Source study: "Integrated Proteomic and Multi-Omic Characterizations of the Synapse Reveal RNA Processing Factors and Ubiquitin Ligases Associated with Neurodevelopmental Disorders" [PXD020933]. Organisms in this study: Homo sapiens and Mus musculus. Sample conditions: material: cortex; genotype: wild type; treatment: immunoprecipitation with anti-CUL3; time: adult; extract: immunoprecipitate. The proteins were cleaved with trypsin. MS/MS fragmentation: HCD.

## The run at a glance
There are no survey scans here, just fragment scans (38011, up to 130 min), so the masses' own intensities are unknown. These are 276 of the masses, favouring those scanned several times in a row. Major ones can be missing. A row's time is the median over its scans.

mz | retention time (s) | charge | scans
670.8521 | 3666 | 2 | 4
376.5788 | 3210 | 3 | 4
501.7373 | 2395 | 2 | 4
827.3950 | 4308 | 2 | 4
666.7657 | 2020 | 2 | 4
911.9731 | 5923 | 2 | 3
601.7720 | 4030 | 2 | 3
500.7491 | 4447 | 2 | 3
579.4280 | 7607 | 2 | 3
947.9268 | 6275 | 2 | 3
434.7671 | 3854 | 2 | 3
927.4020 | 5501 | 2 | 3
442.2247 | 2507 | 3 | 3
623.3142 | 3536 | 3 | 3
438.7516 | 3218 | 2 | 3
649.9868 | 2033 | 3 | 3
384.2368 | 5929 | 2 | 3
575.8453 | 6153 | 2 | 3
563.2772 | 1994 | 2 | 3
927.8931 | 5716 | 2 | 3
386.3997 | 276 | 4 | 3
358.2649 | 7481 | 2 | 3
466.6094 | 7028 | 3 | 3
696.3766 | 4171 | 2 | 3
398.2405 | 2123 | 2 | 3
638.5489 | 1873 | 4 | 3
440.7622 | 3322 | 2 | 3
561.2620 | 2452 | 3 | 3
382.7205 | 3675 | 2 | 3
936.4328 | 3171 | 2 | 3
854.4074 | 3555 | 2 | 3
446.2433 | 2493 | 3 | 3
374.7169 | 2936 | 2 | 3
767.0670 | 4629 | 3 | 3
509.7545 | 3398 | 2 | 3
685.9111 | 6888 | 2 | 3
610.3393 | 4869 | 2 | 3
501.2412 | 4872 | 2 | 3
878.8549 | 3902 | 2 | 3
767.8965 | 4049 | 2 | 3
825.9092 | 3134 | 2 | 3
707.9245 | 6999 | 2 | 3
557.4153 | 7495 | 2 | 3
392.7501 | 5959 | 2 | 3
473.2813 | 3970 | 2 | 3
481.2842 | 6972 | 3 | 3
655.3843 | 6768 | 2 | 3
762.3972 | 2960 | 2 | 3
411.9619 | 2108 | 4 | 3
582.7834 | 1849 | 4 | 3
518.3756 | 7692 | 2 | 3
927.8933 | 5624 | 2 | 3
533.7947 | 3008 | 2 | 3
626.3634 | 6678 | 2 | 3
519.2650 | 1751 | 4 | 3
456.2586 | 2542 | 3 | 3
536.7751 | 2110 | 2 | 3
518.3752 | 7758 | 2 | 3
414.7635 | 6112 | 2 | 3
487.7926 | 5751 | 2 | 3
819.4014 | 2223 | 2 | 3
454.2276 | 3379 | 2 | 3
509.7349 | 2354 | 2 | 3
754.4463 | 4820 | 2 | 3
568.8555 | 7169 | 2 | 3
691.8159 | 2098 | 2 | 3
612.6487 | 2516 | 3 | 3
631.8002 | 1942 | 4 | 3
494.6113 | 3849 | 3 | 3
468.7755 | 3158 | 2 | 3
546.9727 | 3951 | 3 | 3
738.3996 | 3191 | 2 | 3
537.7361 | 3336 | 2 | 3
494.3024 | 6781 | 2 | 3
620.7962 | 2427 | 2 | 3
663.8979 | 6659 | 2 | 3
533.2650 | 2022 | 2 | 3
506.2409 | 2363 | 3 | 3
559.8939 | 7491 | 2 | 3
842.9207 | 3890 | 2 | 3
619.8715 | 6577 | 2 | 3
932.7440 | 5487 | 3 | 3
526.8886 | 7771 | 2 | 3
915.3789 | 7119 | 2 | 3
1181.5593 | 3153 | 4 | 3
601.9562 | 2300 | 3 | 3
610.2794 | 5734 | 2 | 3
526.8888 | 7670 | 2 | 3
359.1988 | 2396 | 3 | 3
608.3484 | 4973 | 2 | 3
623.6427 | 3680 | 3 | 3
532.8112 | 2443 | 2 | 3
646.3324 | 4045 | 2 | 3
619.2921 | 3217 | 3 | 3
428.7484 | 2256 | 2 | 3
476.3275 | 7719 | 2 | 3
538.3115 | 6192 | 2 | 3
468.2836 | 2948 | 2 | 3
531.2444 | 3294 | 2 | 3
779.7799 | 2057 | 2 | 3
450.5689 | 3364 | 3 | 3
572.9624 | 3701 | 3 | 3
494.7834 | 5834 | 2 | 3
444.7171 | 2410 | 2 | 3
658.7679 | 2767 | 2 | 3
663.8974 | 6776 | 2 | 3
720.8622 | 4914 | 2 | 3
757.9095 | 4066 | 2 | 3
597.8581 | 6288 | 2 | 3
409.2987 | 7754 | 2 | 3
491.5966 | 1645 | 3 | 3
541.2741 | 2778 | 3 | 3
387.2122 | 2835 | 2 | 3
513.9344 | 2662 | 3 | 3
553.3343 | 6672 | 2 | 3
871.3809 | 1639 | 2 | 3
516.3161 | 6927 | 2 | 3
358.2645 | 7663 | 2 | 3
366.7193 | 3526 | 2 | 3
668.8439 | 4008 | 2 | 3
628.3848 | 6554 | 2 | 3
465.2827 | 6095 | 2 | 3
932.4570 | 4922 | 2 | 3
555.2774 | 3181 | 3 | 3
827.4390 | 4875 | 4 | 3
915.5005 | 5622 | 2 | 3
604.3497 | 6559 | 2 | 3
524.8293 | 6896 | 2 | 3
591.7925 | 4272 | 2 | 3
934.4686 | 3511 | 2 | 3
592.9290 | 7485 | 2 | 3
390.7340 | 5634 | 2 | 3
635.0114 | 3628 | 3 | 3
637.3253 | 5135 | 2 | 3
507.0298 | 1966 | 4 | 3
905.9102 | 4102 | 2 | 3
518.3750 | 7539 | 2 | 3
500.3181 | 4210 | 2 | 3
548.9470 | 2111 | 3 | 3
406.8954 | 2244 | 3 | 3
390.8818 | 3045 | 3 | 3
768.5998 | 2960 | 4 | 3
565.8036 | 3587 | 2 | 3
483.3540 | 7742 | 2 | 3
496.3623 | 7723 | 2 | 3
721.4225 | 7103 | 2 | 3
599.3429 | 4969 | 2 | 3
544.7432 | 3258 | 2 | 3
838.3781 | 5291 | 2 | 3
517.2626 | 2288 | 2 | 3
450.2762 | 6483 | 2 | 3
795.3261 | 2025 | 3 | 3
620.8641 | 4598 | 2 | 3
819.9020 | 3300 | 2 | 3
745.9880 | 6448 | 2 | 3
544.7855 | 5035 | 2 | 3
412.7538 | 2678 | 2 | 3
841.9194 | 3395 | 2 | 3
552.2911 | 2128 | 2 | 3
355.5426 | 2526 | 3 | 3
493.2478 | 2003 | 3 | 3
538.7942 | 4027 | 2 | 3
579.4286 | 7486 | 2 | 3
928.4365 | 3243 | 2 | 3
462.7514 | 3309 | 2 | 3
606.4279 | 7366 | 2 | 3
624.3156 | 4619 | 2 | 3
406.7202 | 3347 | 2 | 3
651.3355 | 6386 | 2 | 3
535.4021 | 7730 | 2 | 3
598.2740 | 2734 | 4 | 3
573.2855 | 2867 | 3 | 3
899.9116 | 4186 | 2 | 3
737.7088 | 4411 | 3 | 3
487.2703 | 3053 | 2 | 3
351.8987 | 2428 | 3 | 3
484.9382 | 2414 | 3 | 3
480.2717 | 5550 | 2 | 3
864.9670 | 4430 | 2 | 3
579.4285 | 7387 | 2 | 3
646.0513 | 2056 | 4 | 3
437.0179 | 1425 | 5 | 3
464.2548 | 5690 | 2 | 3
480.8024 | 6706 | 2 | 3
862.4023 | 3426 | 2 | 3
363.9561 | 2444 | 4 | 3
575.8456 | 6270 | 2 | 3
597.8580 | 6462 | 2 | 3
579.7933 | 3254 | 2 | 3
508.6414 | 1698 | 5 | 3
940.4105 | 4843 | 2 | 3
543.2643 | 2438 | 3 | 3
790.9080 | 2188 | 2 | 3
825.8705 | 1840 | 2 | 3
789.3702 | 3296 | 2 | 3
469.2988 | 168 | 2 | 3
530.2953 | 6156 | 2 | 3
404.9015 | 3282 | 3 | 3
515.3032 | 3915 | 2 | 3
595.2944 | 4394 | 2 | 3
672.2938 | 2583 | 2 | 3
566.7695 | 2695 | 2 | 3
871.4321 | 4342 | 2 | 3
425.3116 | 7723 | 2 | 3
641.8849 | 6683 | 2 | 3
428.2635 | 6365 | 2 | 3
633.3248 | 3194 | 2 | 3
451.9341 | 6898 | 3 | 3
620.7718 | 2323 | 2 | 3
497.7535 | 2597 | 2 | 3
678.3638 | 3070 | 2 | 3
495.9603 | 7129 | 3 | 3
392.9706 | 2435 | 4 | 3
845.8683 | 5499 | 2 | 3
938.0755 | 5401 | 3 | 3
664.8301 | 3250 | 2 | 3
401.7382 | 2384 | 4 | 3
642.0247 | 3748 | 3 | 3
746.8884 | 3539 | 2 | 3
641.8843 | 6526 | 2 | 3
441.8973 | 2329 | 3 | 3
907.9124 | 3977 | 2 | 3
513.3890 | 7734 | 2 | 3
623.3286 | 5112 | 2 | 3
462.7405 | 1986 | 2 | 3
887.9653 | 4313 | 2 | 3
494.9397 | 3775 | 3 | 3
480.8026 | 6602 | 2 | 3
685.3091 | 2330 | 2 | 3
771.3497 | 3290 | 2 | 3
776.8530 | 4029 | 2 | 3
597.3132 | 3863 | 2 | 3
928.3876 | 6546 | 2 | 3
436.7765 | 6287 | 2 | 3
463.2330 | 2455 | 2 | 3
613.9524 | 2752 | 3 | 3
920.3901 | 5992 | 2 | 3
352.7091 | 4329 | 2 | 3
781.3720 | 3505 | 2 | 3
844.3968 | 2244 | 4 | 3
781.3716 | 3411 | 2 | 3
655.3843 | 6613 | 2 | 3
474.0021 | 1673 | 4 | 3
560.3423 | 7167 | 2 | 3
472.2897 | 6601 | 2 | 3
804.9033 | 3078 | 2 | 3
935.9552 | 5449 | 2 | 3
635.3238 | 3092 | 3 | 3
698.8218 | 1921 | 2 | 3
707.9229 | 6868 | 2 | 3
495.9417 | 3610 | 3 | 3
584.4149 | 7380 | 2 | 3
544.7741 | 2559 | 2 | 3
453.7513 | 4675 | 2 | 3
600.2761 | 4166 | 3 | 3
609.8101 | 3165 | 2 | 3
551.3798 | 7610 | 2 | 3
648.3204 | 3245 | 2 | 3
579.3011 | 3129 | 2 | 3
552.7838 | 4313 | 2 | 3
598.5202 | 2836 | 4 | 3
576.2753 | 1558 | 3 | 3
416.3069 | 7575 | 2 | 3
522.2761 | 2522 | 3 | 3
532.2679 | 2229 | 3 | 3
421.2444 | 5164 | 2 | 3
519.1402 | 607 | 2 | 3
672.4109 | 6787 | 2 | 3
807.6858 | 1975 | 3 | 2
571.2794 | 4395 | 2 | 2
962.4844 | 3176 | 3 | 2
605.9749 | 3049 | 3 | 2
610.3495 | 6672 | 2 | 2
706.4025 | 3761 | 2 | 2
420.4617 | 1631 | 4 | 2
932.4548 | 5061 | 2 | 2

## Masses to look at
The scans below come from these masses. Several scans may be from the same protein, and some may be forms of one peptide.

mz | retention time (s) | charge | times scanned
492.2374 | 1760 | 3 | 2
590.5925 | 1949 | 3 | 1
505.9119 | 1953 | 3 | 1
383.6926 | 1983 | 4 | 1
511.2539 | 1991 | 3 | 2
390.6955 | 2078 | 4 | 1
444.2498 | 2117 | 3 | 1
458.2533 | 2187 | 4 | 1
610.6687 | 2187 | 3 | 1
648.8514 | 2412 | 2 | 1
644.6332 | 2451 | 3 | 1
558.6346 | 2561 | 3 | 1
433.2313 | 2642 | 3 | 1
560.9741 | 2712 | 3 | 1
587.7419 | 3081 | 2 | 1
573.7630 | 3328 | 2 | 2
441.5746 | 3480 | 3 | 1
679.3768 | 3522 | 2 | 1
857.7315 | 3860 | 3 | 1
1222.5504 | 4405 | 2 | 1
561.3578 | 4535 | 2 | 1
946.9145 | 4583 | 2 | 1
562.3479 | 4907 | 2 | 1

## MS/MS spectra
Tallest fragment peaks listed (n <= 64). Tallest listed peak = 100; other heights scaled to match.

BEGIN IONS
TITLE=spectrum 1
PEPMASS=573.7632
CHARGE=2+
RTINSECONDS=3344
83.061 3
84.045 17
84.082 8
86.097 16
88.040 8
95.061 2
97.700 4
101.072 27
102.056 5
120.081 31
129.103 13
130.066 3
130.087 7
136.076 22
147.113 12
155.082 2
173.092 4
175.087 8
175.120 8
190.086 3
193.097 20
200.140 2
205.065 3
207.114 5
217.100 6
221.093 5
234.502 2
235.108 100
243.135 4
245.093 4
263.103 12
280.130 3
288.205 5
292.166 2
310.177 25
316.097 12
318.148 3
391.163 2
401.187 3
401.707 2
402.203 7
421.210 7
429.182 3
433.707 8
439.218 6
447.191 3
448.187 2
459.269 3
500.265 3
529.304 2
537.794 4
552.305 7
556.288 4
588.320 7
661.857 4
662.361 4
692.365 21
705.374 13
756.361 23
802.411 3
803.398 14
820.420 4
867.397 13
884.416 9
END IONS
Candidate sequences:
1. DFQGM(ox)LEYK | 0.99
Assignments: 84.045 immonium E-H2O, 84.082 immonium K-NH3, 86.097 immonium L/I, 88.040 a1+, 101.072 immonium Q, 102.056 immonium E, 120.081 immonium F, 129.103 y1-H2O+, 130.087 y1-NH3+, 136.076 immonium Y, 147.113 y1+, 205.065 GM(ox) internal, 235.108 a2+, 243.135 LE internal, 245.093 b2-H2O+, 263.103 b2+, 292.166 y2-H2O+, 310.177 y2+, 318.148 GM(ox)L internal, 391.163 b3+, 421.210 y3-H2O+, 433.707 y7-H2O++, 439.218 y3+, 447.191 GM(ox)LE internal, 448.187 b4+, 552.305 y4+, 692.365 y6-CH4SO+, 756.361 y6+, 820.420 y7-CH4SO+, 867.397 y7-NH3+, 884.416 y7+

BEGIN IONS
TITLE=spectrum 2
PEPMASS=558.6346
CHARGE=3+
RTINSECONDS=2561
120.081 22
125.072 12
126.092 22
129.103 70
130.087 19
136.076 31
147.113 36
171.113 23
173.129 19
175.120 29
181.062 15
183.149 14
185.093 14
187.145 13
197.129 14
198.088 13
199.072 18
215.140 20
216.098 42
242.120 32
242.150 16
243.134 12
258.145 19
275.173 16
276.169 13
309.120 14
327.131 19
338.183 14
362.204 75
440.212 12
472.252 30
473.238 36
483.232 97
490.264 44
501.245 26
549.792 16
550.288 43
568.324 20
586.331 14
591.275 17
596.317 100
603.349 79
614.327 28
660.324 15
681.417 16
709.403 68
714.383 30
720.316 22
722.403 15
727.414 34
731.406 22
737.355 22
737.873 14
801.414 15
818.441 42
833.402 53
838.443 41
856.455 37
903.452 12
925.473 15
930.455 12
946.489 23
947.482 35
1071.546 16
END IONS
Candidate sequences:
1. ETNRLLESQLQSQK | 0.99
Assignments: 129.103 y1-H2O+, 130.087 y1-NH3+, 147.113 y1+, 198.088 TN-H2O internal, 215.140 LE-CO internal, 216.098 TN internal, 242.120 b4-H2O++, 242.150 QL internal, 243.134 LE internal, 258.145 y2-NH3+, 275.173 y2+, 327.131 b3-H2O+, 362.204 y3+, 472.252 b8++, 473.238 y4-NH3+, 483.232 b4-H2O+, 490.264 y4+, 501.245 b4+, 586.331 a5+, 596.317 b5-H2O+, 603.349 y5+, 614.327 b5+, 709.403 b6-H2O+, 714.383 y6-NH3+, 722.403 y12++, 727.414 b6+, 731.406 y6+, 801.414 y7-NH3+, 818.441 y7+, 838.443 b7-H2O+, 856.455 b7+, 925.473 b8-H2O+, 930.455 y8-NH3+, 947.482 y8+, 1071.546 b9+

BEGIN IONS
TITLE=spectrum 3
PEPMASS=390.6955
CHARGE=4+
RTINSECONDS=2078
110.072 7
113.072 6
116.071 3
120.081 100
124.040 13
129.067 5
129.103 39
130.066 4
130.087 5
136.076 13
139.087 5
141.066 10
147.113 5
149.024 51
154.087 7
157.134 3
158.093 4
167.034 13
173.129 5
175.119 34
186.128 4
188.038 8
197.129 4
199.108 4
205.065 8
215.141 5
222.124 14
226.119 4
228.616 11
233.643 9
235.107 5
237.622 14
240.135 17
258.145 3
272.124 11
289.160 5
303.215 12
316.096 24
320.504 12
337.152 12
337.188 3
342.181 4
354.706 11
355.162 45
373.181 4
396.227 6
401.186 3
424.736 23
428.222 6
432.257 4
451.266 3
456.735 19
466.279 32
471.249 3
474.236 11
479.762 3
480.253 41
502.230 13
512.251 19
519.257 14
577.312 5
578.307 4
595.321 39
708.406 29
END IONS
Candidate sequences:
1. EKDFQGM(ox)LEYKR | 0.99
Assignments: 120.081 immonium F, 136.076 immonium Y, 158.093 y1-NH3+, 175.119 y1+, 205.065 GM(ox) internal, 233.643 y3++, 240.135 b2-H2O+, 258.145 b2+, 289.160 y4-H2O++, 303.215 y2+, 354.706 y5++, 355.162 b3-H2O+, 396.227 y6-CH4SO++, 424.736 y7-CH4SO++, 428.222 y6++, 456.735 y7++, 466.279 y3+, 502.230 b4-H2O+, 512.251 y8-NH3++, 519.257 KDFQ internal, 577.312 y4-H2O+, 595.321 y4+, 708.406 y5+

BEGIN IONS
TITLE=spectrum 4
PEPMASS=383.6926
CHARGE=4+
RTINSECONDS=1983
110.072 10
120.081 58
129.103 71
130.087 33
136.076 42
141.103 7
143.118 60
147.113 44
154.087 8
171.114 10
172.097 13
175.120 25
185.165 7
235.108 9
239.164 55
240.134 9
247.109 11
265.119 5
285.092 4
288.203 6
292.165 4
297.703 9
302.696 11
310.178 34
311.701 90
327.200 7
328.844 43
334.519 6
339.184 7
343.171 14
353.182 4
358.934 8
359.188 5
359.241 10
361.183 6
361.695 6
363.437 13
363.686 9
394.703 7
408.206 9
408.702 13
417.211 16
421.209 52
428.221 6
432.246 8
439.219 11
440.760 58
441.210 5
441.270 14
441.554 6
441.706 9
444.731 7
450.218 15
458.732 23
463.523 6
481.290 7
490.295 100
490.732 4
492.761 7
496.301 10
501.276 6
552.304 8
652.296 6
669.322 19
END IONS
Compared with scan 1, the neutral mass is about 385.23 Da heavier. Shared peaks include scan 1's y1+, y2+, y3+ and y4+.
Candidate sequences:
1. KEKDFQGM(ox)LEYK | 0.99
Assignments: 120.081 immonium F, 129.103 y1-H2O+, 130.087 y1-NH3+, 136.076 immonium Y, 147.113 y1+, 240.134 b2-H2O+, 292.165 y2-H2O+, 310.178 y2+, 408.206 b7-H2O++, 408.702 b7-NH3++, 417.211 b7++, 421.209 y3-H2O+, 439.219 y3+, 490.732 b8++, 501.276 b4+, 552.304 y4+

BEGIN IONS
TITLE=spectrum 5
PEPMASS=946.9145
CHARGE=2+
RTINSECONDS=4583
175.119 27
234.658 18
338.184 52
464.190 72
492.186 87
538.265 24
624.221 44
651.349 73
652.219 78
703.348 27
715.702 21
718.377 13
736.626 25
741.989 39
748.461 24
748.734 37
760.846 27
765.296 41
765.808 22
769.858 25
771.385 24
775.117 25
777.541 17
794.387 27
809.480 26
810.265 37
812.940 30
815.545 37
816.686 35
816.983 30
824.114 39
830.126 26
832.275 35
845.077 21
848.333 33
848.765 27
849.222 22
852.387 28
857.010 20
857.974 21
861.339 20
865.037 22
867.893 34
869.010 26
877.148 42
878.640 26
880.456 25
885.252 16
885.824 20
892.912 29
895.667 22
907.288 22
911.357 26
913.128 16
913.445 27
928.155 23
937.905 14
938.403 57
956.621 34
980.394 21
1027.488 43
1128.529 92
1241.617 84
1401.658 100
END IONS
Candidate sequences:
1. (pyro)-QNEHC(cam)LTNFDLAEYR | 0.99
Assignments: 175.119 y1+, 338.184 y2+, 464.190 a4+, 492.186 b4+, 538.265 y4+, 624.221 a5+, 651.349 y5+, 652.219 b5+, 765.296 b6+, 769.858 y12++, 848.333 b7-H2O+, 913.445 y7+, 937.905 p-H2O++, 938.403 p-NH3++, 980.394 b8+, 1027.488 y8+, 1128.529 y9+, 1241.617 y10+, 1401.658 y11+

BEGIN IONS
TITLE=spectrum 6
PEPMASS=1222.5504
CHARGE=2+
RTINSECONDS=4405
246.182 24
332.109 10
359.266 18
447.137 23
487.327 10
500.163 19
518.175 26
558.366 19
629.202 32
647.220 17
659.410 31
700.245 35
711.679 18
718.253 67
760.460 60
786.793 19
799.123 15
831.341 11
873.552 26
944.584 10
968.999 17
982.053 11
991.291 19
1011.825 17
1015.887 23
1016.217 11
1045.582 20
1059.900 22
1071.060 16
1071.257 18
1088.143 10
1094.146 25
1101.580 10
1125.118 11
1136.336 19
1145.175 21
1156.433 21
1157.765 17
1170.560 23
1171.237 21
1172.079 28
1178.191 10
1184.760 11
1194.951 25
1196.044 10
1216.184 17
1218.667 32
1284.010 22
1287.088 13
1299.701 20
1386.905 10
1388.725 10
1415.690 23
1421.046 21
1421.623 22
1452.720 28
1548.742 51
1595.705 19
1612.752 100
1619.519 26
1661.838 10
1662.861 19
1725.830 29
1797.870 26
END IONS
Candidate sequences:
1. TDDDAEAIC(cam)SM(ox)C(cam)NALTTAQIVK at M+1 | 0.99
Assignments: 246.182 y2+, 332.109 b3+, 359.266 y3+, 447.137 b4+, 487.327 y4+, 500.163 b5-H2O+, 518.175 b5+, 558.366 y5+, 629.202 b6-H2O+, 647.220 b6+, 659.410 y6+, 700.245 b7-H2O+, 718.253 b7+, 760.460 y7+, 831.341 b8+, 873.552 y8+, 944.584 y9+, 1218.667 y11+, 1388.725 y13-CH4SO+, 1452.720 y13+, 1595.705 y14-NH3+, 1612.752 y14+, 1661.838 y15-CH4SO+, 1725.830 y15+

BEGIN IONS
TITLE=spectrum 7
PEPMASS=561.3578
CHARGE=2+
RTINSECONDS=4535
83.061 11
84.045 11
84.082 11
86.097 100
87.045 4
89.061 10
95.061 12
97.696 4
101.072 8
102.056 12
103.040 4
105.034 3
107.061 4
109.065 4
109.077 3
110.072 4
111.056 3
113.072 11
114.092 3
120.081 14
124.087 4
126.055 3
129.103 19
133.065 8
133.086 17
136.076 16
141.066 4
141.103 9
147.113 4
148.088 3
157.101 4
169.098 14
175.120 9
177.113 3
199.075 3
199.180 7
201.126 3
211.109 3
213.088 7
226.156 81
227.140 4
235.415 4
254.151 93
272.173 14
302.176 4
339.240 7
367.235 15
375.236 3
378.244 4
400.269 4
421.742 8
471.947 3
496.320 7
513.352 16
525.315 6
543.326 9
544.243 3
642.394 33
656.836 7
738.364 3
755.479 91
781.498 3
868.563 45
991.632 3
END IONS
Candidate sequences:
1. (+26)-NLILELKPR | 0.85
Assignments: 84.045 immonium E-H2O, 84.082 immonium K-NH3, 86.097 immonium L/I, 102.056 immonium E, 113.072 a1+, 141.066 b1+, 175.120 y1+, 226.156 a2+, 254.151 b2+, 272.173 y2+, 339.240 a3+, 367.235 b3+, 378.244 y6++, 400.269 y3+, 513.352 y4+, 642.394 y5+, 755.479 y6+, 868.563 y7+

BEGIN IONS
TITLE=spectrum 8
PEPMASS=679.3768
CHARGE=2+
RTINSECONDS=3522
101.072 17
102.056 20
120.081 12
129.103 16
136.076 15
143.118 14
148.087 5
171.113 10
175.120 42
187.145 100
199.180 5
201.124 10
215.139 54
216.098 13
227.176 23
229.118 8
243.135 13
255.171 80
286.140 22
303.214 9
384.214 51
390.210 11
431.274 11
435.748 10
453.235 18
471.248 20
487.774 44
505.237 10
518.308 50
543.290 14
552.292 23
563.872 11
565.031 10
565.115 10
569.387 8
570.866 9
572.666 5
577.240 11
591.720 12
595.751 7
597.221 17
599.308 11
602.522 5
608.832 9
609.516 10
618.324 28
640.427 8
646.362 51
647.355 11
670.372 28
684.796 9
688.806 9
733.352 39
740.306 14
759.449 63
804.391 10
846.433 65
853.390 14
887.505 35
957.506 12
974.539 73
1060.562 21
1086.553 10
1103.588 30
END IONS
Candidate sequences:
1. (fo)-LLESQLQSQKR | 0.90
Assignments: 101.072 immonium Q, 102.056 immonium E, 175.120 y1+, 215.139 LE-CO internal, 216.098 SQ internal, 227.176 a2+, 243.135 LE internal, 255.171 b2+, 303.214 y2+, 384.214 b3+, 431.274 y3+, 435.748 y7-NH3++, 453.235 b4-H2O+, 471.248 b4+, 487.774 y8++, 518.308 y4+, 543.290 y9-H2O++, 552.292 y9++, 599.308 b5+, 608.832 y10++, 646.362 y5+, 670.372 p-H2O++, 759.449 y6+, 887.505 y7+, 957.506 y8-NH3+, 974.539 y8+, 1086.553 y9-NH3+, 1103.588 y9+

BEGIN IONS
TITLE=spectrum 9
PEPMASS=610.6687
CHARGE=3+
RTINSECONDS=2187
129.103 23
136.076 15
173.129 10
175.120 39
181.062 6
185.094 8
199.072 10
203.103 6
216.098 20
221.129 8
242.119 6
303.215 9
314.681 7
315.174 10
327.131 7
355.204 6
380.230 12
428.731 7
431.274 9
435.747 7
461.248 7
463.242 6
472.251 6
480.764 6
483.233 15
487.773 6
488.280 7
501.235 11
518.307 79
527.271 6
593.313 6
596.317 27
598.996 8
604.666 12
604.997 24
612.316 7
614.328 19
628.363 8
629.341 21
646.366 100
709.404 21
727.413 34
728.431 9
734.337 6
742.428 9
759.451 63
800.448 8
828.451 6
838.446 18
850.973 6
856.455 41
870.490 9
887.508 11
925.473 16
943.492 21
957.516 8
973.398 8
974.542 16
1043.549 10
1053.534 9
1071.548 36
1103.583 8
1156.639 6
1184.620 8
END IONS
Relative to scan 2, the neutral mass is about 156.10 Da heavier. Shared peaks include that scan's b5+, b6+, b7+, b8++ and b9+. Shifted by that mass: scan 2's y1+ to 303.215 (y2+ here), y2+ to 431.274 (y3+ here), y3+ to 518.307 (y4+ here), y4+ to 646.366 (y5+ here), y5+ to 759.451 (y6+ here).
Candidate sequences:
1. ETNRLLESQLQSQKR | 0.99
Assignments: 175.120 y1+, 203.103 a2+, 216.098 TN internal, 242.119 b4-H2O++, 303.215 y2+, 314.681 y5-H2O++, 315.174 y5-NH3++, 327.131 b3-H2O+, 355.204 b6-H2O++, 380.230 y6++, 428.731 b7++, 431.274 y3+, 435.747 y7-NH3++, 463.242 b8-H2O++, 472.251 b8++, 483.233 b4-H2O+, 487.773 y8++, 518.307 y4+, 527.271 b9-H2O++, 596.317 b5-H2O+, 604.666 p-H2O+++, 604.997 p-NH3+++, 614.328 b5+, 629.341 y5-NH3+, 646.366 y5+, 709.404 b6-H2O+, 727.413 b6+, 742.428 y6-NH3+, 759.451 y6+, 800.448 y13++, 838.446 b7-H2O+, 850.973 y14++, 856.455 b7+, 870.490 y7-NH3+, 887.508 y7+, 925.473 b8-H2O+, 943.492 b8+, 957.516 y8-NH3+, 974.542 y8+, 1043.549 a9+, 1053.534 b9-H2O+, 1071.548 b9+, 1103.583 y9+

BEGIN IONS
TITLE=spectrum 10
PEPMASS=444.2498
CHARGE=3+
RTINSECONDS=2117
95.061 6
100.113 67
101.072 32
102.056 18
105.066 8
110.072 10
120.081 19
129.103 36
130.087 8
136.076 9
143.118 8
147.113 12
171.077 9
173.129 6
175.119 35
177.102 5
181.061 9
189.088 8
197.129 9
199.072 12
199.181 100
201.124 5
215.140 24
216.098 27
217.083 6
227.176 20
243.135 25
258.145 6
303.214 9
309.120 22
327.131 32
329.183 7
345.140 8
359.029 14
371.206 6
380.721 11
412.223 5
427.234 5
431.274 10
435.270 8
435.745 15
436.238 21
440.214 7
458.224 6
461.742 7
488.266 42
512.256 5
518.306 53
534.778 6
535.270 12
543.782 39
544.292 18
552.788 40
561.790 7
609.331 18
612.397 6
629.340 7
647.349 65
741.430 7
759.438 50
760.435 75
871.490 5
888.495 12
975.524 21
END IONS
Compared with scan 8, this peptide measures about 27.01 Da lighter. Shared peaks include that scan's y1+, y2+, y3+ and y4+.
Candidate sequences:
1. LLESQLQ(deam)SQKR | 0.99
Assignments: 101.072 immonium Q, 102.056 immonium E, 175.119 y1+, 189.088 ES-CO internal, 199.072 ES-H2O internal, 199.181 a2+, 215.140 LE-CO internal, 216.098 SQ internal, 217.083 ES internal, 227.176 b2+, 243.135 LE internal, 303.214 y2+, 327.131 ESQ-H2O internal, 329.183 SQL internal, 345.140 ESQ internal, 380.721 y6++, 431.274 y3+, 435.745 y7-H2O++, 436.238 y7-NH3++, 458.224 LESQ internal, 488.266 y8++, 518.306 y4+, 543.782 y9-H2O++, 552.788 y9++, 609.331 y10++, 629.340 y5-H2O+, 647.349 y5+, 760.435 y6+, 888.495 y7+, 975.524 y8+

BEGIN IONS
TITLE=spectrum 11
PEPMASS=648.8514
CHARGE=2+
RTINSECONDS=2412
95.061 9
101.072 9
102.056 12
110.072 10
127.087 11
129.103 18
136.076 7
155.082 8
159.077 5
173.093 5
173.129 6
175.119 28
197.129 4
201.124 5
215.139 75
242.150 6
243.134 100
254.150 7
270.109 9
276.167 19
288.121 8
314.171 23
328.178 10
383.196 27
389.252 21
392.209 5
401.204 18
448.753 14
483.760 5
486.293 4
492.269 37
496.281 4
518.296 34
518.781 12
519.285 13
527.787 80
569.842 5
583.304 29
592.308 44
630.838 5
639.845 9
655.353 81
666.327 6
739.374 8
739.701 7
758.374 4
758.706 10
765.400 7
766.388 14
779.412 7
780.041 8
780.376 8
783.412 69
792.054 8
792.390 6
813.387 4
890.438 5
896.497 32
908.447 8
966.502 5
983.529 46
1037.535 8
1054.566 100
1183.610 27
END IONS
Candidate sequences:
1. IEASLQHEITR | 0.99
Assignments: 101.072 immonium Q, 102.056 immonium E, 110.072 immonium H, 159.077 AS internal, 173.129 SL-CO internal, 175.119 y1+, 201.124 SL internal, 215.139 a2+, 242.150 LQ internal, 243.134 b2+, 270.109 EAS-H2O internal, 276.167 y2+, 288.121 EAS internal, 314.171 b3+, 328.178 y5++, 383.196 b4-H2O+, 389.252 y3+, 392.209 y6++, 401.204 b4+, 448.753 y7++, 483.760 y8-NH3++, 492.269 y8++, 496.281 b5-H2O+, 518.296 y4+, 518.781 y9-H2O++, 519.285 y9-H2O++ isotope, 527.787 y9++, 583.304 y10-H2O++, 592.308 y10++, 639.845 p-H2O++, 655.353 y5+, 765.400 y6-H2O+, 766.388 y6-NH3+, 779.412 b7+, 783.412 y6+, 890.438 b8-H2O+, 896.497 y7+, 908.447 b8+, 966.502 y8-NH3+, 983.529 y8+, 1037.535 y9-NH3+, 1054.566 y9+, 1183.610 y10+

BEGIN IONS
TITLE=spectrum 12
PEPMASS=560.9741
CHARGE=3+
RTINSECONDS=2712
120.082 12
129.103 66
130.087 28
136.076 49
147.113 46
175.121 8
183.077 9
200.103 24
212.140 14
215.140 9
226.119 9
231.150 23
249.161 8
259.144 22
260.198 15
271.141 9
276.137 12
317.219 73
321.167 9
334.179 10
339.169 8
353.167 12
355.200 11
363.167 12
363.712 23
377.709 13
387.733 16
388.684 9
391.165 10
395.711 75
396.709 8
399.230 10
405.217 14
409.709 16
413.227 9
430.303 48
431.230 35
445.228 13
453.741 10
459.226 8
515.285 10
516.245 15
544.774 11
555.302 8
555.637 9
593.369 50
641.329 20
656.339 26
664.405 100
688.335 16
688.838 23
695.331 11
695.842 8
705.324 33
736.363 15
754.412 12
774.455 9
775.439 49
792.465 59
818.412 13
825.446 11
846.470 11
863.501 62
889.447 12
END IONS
Candidate sequences:
1. M(ox)KDKGEIAQAYIGLK | 0.99
Assignments: 129.103 y1-H2O+, 130.087 y1-NH3+, 136.076 immonium Y, 147.113 y1+, 200.103 AQ internal, 212.140 b2-CH4SO+, 260.198 y2+, 271.141 AQA internal, 276.137 b2+, 317.219 y3+, 334.179 YIG internal, 353.167 b6++, 363.167 a3+, 391.165 b3+, 405.217 AYIG internal, 409.709 b7++, 430.303 y4+, 445.228 b8++, 544.774 b10++, 555.302 p-NH3+++, 555.637 p-NH3+++ isotope, 593.369 y5+, 641.329 b6-CH4SO+, 664.405 y6+, 705.324 b6+, 754.412 b7-CH4SO+, 775.439 y7-NH3+, 792.465 y7+, 818.412 b7+, 825.446 b8-CH4SO+, 846.470 y8-NH3+, 863.501 y8+, 889.447 b8+

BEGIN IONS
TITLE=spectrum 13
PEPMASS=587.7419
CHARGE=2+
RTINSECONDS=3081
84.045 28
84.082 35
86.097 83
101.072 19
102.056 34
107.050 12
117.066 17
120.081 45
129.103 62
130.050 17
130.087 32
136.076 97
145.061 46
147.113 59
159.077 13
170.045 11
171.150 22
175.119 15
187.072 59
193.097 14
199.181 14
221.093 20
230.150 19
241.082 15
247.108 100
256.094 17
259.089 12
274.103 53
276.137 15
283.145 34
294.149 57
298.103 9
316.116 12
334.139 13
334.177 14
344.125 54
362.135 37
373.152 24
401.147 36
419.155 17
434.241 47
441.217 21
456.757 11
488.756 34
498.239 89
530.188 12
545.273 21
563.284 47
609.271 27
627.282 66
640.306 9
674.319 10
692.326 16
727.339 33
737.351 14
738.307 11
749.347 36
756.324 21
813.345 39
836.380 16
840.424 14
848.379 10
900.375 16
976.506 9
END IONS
Candidate sequences:
1. (pyro)-QYSGEEGFM(ox)K | 0.99
Assignments: 84.045 a1+, 84.082 immonium K-NH3, 101.072 immonium Q, 102.056 immonium E, 117.066 SG-CO internal, 120.081 immonium F, 129.103 y1-H2O+, 130.087 y1-NH3+, 136.076 immonium Y, 145.061 SG internal, 147.113 y1+, 159.077 GE-CO internal, 187.072 GE internal, 230.150 y2-CH4SO+, 247.108 a2+, 256.094 SGE-H2O internal, 274.103 SGE internal, 276.137 y2-H2O+, 294.149 y2+, 298.103 GEE-H2O internal, 316.116 GEE internal, 334.139 a3+, 344.125 b3-H2O+, 362.135 b3+, 401.147 b4-H2O+, 419.155 b4+, 434.241 y4-CH4SO+, 441.217 y3+, 498.239 y4+, 530.188 b5-H2O+, 563.284 y5-CH4SO+, 609.271 y5-H2O+, 627.282 y5+, 692.326 y6-CH4SO+, 738.307 y6-H2O+, 749.347 y7-CH4SO+, 756.324 y6+, 813.345 y7+, 836.380 y8-CH4SO+, 900.375 y8+

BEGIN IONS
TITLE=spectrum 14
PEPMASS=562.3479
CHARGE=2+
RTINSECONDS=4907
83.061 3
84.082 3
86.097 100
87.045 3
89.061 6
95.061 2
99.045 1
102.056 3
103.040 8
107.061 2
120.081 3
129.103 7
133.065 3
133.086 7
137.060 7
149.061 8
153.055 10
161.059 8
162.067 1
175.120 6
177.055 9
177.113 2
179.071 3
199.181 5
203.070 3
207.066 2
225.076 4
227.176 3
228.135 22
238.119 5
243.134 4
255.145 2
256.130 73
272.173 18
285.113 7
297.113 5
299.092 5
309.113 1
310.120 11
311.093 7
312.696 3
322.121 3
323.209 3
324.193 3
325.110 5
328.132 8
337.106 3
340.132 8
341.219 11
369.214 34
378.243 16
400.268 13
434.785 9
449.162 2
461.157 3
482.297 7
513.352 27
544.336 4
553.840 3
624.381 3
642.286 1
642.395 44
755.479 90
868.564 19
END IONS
Compared with scan 7, the neutral mass is about 1.98 Da heavier. The peaks in common include that scan's y1+, y2+, y3+, y4+, y5+, y6+, y6++ and y7+. Shifted by that mass: scan 7's b2+ to 256.130, b3+ to 369.214.
Candidate sequences:
1. (fo)-NLILELKPR | 0.85
Assignments: 84.082 immonium K-NH3, 86.097 immonium L/I, 102.056 immonium E, 175.120 y1+, 199.181 LI-CO internal, 227.176 LI internal, 228.135 a2+, 238.119 b2-H2O+, 243.134 LE internal, 255.145 y2-NH3+, 256.130 b2+, 272.173 y2+, 312.696 y5-H2O++, 341.219 a3+, 369.214 b3+, 378.243 y6++, 400.268 y3+, 434.785 y7++, 482.297 b4+, 513.352 y4+, 624.381 y5-H2O+, 642.395 y5+, 755.479 y6+, 868.564 y7+

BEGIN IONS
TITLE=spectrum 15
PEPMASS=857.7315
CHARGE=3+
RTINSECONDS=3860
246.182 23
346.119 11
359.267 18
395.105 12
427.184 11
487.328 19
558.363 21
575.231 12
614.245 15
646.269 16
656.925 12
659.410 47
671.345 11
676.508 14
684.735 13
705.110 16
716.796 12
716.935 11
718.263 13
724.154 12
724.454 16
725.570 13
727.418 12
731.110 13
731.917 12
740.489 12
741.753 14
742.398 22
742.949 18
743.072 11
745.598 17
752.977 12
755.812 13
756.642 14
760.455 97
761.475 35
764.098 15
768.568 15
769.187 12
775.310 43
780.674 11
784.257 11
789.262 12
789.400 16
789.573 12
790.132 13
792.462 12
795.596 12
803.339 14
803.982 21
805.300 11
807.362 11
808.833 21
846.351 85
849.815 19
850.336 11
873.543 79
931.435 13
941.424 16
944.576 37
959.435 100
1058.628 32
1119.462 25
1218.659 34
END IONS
Candidate sequences:
1. KTDDDAEAIC(cam)SM(ox)C(cam)NALTTAQIVK | 0.99
Assignments: 246.182 y2+, 346.119 C(cam)NA internal, 359.267 y3+, 395.105 C(cam)SM(ox) internal, 487.328 y4+, 558.363 y5+, 575.231 b5+, 646.269 b6+, 659.410 y6+, 760.455 y7+, 775.310 b7+, 805.300 b14-H2O++, 846.351 b8+, 849.815 b15++, 873.543 y8+, 931.435 a9+, 941.424 b9-H2O+, 944.576 y9+, 959.435 b9+, 1058.628 y10+, 1119.462 b10+, 1218.659 y11+

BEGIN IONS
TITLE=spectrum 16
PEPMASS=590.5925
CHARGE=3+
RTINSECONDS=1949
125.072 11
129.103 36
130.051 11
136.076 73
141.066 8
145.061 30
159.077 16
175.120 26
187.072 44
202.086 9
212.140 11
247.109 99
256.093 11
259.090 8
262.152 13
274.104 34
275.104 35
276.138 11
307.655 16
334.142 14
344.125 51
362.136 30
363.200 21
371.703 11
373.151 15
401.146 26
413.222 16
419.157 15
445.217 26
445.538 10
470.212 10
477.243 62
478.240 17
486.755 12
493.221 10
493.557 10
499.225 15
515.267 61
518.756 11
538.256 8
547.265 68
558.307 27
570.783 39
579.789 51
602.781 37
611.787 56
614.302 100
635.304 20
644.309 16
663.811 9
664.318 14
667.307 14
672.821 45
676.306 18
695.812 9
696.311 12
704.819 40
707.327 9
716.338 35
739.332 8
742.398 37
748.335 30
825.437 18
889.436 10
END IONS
Relative to scan 13, the neutral mass is about 595.29 Da heavier. Recurring here: scan 13's b3+ and b4+. Shifted by that mass: scan 13's y1+ to 742.398 (y6+ here), y2+ to 889.436 (y7+ here).
Candidate sequences:
1. (pyro)-QYSGEEGFM(ox)KHNTSR | 0.99
Assignments: 136.076 immonium Y, 145.061 SG internal, 159.077 GE-CO internal, 175.120 y1+, 187.072 GE internal, 247.109 a2+, 256.093 SGE-H2O internal, 262.152 y2+, 274.104 SGE internal, 275.104 b2+, 276.138 M(ox)K internal, 307.655 y5++, 334.142 a3+, 344.125 b3-H2O+, 362.136 b3+, 363.200 y3+, 371.703 y6++, 401.146 b4-H2O+, 413.222 y7-CH4SO++, 419.157 b4+, 445.217 y7++, 477.243 y4+, 486.755 y8-CH4SO++, 499.225 y13+++, 515.267 y9-CH4SO++, 518.756 y8++, 538.256 y9-H2O++, 547.265 y9++, 579.789 y10-CH4SO++, 602.781 y10-H2O++, 611.787 y10++, 614.302 y5+, 644.309 y11-CH4SO++, 667.307 y11-H2O++, 672.821 y12-CH4SO++, 676.306 y11++, 695.812 y12-H2O++, 696.311 y12-NH3++, 704.819 y12++, 716.338 y13-CH4SO++, 739.332 y13-H2O++, 742.398 y6+, 748.335 y13++, 825.437 y7-CH4SO+, 889.436 y7+

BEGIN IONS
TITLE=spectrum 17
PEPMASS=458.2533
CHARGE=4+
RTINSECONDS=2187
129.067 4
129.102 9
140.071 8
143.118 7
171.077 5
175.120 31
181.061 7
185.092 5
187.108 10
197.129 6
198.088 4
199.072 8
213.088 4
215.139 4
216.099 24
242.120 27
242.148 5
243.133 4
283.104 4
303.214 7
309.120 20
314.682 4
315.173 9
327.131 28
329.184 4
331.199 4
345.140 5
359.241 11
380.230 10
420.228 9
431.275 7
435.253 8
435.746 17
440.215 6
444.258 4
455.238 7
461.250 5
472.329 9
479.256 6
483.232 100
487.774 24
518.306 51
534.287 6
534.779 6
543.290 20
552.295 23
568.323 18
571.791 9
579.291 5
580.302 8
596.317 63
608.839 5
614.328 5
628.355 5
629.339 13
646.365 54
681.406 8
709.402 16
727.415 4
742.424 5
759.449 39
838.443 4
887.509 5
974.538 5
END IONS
The same neutral mass as scan 9, at another charge and at about the same time. Recurring here: scan 9's y3+, y4+, y5+, y6+, y6++, y7+, y8+ and y8++.
Candidate sequences:
1. ETNRLLESQLQSQKR | 0.99
Assignments: 175.120 y1+, 198.088 TN-H2O internal, 213.088 b2-H2O+, 215.139 LE-CO internal, 216.099 TN internal, 242.120 b4-H2O++, 242.148 QL internal, 243.133 LE internal, 303.214 y2+, 314.682 y5-H2O++, 315.173 y5-NH3++, 327.131 b3-H2O+, 329.184 SQL internal, 345.140 b3+, 380.230 y6++, 431.275 y3+, 435.253 y7-H2O++, 435.746 y7-NH3++, 444.258 y7++, 479.256 y8-NH3++, 483.232 b4-H2O+, 487.774 y8++, 518.306 y4+, 543.290 y9-H2O++, 552.295 y9++, 596.317 b5-H2O+, 608.839 y10++, 614.328 b5+, 628.355 y5-H2O+, 629.339 y5-NH3+, 646.365 y5+, 709.402 b6-H2O+, 727.415 b6+, 742.424 y6-NH3+, 759.449 y6+, 838.443 b7-H2O+, 887.509 y7+, 974.538 y8+

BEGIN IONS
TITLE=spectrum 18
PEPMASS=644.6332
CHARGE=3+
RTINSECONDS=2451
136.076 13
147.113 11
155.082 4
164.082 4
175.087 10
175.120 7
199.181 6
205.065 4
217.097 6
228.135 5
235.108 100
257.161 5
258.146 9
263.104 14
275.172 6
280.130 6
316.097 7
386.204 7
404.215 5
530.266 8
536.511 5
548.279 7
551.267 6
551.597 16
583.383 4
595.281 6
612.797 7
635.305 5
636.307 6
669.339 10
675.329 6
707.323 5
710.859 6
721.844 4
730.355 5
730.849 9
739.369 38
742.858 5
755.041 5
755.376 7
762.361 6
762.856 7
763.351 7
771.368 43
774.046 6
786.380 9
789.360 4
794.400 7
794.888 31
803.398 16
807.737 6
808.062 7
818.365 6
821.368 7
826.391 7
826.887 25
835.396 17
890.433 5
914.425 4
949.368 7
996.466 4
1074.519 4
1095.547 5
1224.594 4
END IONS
Relative to scan 1, the neutral mass is about 785.37 Da heavier. The peaks in common include scan 1's b2+ and y1+. Moved by the same mass: that scan's y2+ to 1095.547 (y8+ here), y3+ to 1224.594 (y9+ here).
Candidate sequences:
1. DFQGM(ox)LEYKREDEQK | 0.99
Assignments: 136.076 immonium Y, 147.113 y1+, 205.065 GM(ox) internal, 235.108 a2+, 257.161 y2-H2O+, 258.146 y2-NH3+, 263.104 b2+, 275.172 y2+, 386.204 y3-H2O+, 404.215 y3+, 548.279 y8++, 612.797 y9++, 669.339 y10++, 707.323 b11++, 710.859 y11-CH4SO++, 739.369 y12-CH4SO++, 742.858 y11++, 762.361 y12-H2O++, 762.856 y12-NH3++, 763.351 y12-NH3++ isotope, 771.368 y12++, 786.380 y6-H2O+, 803.398 y13-CH4SO++, 826.391 y13-H2O++, 826.887 y13-NH3++, 835.396 y13++, 1095.547 y8+, 1224.594 y9+

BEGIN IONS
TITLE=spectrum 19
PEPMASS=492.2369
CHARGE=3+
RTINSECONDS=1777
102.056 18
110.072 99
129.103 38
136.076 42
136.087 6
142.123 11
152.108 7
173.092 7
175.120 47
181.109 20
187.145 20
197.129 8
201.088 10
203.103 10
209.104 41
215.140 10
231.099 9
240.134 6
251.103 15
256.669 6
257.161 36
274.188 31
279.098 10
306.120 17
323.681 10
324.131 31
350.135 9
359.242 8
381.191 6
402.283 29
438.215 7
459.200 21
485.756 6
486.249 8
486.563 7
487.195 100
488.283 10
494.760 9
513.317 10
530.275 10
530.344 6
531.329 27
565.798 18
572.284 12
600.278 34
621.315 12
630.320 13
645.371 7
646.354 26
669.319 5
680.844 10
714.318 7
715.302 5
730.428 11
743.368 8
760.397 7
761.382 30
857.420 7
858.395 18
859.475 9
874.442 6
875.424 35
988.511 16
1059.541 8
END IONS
Candidate sequences:
1. HADYLNDDQ(deam)KVR | 0.98
Assignments: 110.072 immonium H, 136.076 immonium Y, 175.120 y1+, 181.109 a2+, 209.104 b2+, 251.103 DY-CO internal, 257.161 y2-NH3+, 274.188 y2+, 279.098 DY internal, 306.120 b3-H2O+, 323.681 y5++, 324.131 b3+, 350.135 ADY internal, 381.191 y6++, 402.283 y3+, 438.215 y7++, 459.200 a4+, 485.756 y8-H2O++, 486.249 y8-NH3++, 486.563 p-NH3+++, 487.195 b4+, 494.760 y8++, 513.317 y4-H2O+, 531.329 y4+, 572.284 a5+, 600.278 b5+, 646.354 y5+, 669.319 y11++, 714.318 b6+, 743.368 y6-H2O+, 761.382 y6+, 857.420 y7-H2O+, 858.395 y7-NH3+, 875.424 y7+, 988.511 y8+

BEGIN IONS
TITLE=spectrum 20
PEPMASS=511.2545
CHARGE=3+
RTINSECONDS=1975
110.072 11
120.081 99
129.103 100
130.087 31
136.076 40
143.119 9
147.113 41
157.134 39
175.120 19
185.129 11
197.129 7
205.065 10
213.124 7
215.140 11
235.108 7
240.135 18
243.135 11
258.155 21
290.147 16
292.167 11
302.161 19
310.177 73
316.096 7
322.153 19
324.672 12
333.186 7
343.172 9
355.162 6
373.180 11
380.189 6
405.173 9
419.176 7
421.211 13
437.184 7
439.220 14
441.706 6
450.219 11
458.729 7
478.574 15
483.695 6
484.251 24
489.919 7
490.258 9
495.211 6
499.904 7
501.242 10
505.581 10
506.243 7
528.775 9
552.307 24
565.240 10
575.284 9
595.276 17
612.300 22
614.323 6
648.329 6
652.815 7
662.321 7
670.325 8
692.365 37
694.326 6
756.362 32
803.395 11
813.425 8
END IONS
The same neutral mass as scan 4, in a different charge state and at about the same time. The peaks in common include scan 4's y1+, y2+, y3+ and y4+.
Candidate sequences:
1. KEKDFQGM(ox)LEYK | 0.99
Assignments: 120.081 immonium F, 129.103 y1-H2O+, 130.087 y1-NH3+, 136.076 immonium Y, 147.113 y1+, 240.135 b2-H2O+, 292.167 y2-H2O+, 310.177 y2+, 324.672 b5++, 380.189 b6-NH3++, 421.211 y3-H2O+, 439.220 y3+, 489.919 p-CH4SO+++, 505.581 p-NH3+++, 552.307 y4+, 692.365 y6-CH4SO+, 756.362 y6+

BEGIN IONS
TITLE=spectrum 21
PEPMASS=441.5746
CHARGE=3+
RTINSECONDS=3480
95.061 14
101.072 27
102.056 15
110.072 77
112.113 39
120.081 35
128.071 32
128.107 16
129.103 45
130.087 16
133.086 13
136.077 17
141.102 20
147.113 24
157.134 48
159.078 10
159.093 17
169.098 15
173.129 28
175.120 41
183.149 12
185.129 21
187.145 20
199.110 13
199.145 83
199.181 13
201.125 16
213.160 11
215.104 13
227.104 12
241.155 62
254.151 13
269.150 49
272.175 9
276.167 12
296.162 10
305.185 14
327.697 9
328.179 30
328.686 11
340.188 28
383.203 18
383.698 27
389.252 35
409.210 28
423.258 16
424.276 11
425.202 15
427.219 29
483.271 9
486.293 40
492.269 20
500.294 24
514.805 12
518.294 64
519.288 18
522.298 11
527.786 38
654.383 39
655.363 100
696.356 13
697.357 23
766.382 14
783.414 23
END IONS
Relative to scan 11, the neutral mass is about 26.01 Da heavier. The peaks in common include scan 11's y1+, y2+, y3+, y4+, y5++, y6+, y8++ and y9++. Shifted by that mass: that scan's b2+ to 269.150, b3+ to 340.188, b4+ to 427.219.
Candidate sequences:
1. (+26)-IEASLQHEITR | 0.85
Assignments: 101.072 immonium Q, 102.056 immonium E, 110.072 immonium H, 112.113 a1+, 159.078 AS internal, 173.129 SL-CO internal, 175.120 y1+, 201.125 SL internal, 241.155 a2+, 269.150 b2+, 276.167 y2+, 328.179 y5++, 340.188 b3+, 383.203 y6-H2O++, 383.698 y6-NH3++, 389.252 y3+, 409.210 b4-H2O+, 427.219 b4+, 492.269 y8++, 518.294 y4+, 522.298 b5-H2O+, 527.786 y9++, 766.382 y6-NH3+, 783.414 y6+

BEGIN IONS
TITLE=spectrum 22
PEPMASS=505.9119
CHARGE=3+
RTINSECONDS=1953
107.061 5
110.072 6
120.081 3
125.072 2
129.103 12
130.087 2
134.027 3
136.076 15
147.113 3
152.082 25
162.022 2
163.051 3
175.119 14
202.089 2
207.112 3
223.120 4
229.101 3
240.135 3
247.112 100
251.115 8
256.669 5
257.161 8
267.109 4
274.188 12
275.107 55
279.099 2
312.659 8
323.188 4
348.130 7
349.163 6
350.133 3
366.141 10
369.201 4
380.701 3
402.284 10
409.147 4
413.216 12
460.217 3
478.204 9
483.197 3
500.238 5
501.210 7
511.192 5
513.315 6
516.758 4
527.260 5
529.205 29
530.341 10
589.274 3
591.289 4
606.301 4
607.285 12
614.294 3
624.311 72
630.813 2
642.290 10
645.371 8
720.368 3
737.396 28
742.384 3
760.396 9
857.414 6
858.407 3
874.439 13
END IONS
Relative to scan 19, the neutral mass is about 41.03 Da heavier. Shared peaks include that scan's y1+, y2+ and y3+.
Candidate sequences:
1. (ac)-HADYLNDDQKVR | 0.85
Assignments: 110.072 immonium H, 136.076 immonium Y, 152.082 a1+, 175.119 y1+, 223.120 a2+, 251.115 b2+, 257.161 y2-NH3+, 274.188 y2+, 279.099 DY internal, 323.188 y5++, 348.130 b3-H2O+, 350.133 ADY internal, 366.141 b3+, 380.701 y6++, 402.284 y3+, 500.238 p-NH3+++, 501.210 a4+, 511.192 b4-H2O+, 513.315 y4-NH3+, 529.205 b4+, 530.341 y4+, 614.294 a5+, 624.311 y10-H2O++, 642.290 b5+, 645.371 y5+, 742.384 y6-H2O+, 760.396 y6+, 857.414 y7-NH3+, 874.439 y7+

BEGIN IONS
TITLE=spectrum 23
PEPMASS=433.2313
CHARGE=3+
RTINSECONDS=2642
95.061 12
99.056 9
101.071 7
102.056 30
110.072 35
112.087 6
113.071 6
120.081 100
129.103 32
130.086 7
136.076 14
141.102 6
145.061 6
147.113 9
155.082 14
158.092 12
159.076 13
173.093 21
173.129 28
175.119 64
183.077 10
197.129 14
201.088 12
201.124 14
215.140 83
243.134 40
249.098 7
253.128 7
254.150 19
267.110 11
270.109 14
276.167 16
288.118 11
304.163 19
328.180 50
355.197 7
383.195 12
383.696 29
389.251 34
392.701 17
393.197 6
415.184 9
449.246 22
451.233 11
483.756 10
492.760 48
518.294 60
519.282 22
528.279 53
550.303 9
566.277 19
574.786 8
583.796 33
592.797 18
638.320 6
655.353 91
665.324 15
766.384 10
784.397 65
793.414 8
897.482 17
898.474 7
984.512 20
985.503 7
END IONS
Relative to scan 11, the neutral mass is about 0.98 Da heavier. Recurring here: scan 11's b2+, y1+, y2+, y3+, y4+, y5+ and y5++. Shifted by that mass, divided by the ion's charge: scan 11's y6+ to 784.397, y6++ to 392.701, y7+ to 897.482, y7++ to 449.246, y8+ to 984.512.
Candidate sequences:
1. IEASLQ(deam)HEITR | 0.99
Assignments: 102.056 immonium E, 110.072 immonium H, 112.087 immonium R-NH3, 158.092 y1-NH3+, 159.076 AS internal, 173.093 EA-CO internal, 173.129 SL-CO internal, 175.119 y1+, 183.077 EA-H2O internal, 201.088 EA internal, 201.124 SL internal, 215.140 a2+, 243.134 b2+, 267.110 Q(deam)H internal, 270.109 EAS-H2O internal, 276.167 y2+, 288.118 EAS internal, 328.180 y5++, 383.195 b4-H2O+, 383.696 y6-H2O++, 389.251 y3+, 392.701 y6++, 449.246 y7++, 483.756 y8-H2O++, 492.760 y8++, 518.294 y4+, 528.279 y9++, 583.796 y10-H2O++, 592.797 y10++, 655.353 y5+, 766.384 y6-H2O+, 784.397 y6+, 897.482 y7+, 984.512 y8+

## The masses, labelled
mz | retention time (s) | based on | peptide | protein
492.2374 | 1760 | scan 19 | HADYLNDDQ(deam)KVR | Myo5a
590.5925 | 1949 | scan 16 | (pyro)-QYSGEEGFM(ox)KHNTSR | Myo5a
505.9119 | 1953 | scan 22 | (ac)-HADYLNDDQKVR | Myo5a
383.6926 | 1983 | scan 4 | KEKDFQGM(ox)LEYK | Myo5a
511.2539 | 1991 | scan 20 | KEKDFQGM(ox)LEYK | Myo5a
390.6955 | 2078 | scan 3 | EKDFQGM(ox)LEYKR | Myo5a
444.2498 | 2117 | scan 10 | LLESQLQ(deam)SQKR | Myo5a
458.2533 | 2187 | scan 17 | ETNRLLESQLQSQKR | Myo5a
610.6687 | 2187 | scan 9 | ETNRLLESQLQSQKR | Myo5a
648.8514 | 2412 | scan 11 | IEASLQHEITR | Myo5a
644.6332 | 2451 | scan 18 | DFQGM(ox)LEYKREDEQK | Myo5a
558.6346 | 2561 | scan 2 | ETNRLLESQLQSQK | Myo5a
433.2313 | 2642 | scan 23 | IEASLQ(deam)HEITR | Myo5a
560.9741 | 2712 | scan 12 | M(ox)KDKGEIAQAYIGLK | Myo5a
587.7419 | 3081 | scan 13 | (pyro)-QYSGEEGFM(ox)K | Myo5a
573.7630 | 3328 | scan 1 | DFQGM(ox)LEYK | Myo5a
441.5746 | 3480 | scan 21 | (+26)-IEASLQHEITR | Myo5a
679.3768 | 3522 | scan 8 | (fo)-LLESQLQSQKR | Myo5a
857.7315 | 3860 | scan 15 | KTDDDAEAIC(cam)SM(ox)C(cam)NALTTAQIVK | Myo5a
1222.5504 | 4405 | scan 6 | TDDDAEAIC(cam)SM(ox)C(cam)NALTTAQIVK at M+1 | Myo5a
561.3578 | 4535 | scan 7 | (+26)-NLILELKPR | Myo5a
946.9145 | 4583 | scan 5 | (pyro)-QNEHC(cam)LTNFDLAEYR | Myo5a
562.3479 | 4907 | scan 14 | (fo)-NLILELKPR | Myo5a

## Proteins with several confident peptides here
- Scans 1, 2, 3, 4, 5, 6, 7, 8, 9, 10, 11, 12, 13, 14, 15, 16, 17, 18, 19, 20, 21, 22 and 23: 16 peptides of Unconventional myosin-Va (Myo5a, Q99104). These scans cover residues 1302-1331, 1370-1380, 1467-1484, 1488-1496, 1517-1528, 1568-1597 and 1757-1779 of its 1853 residues.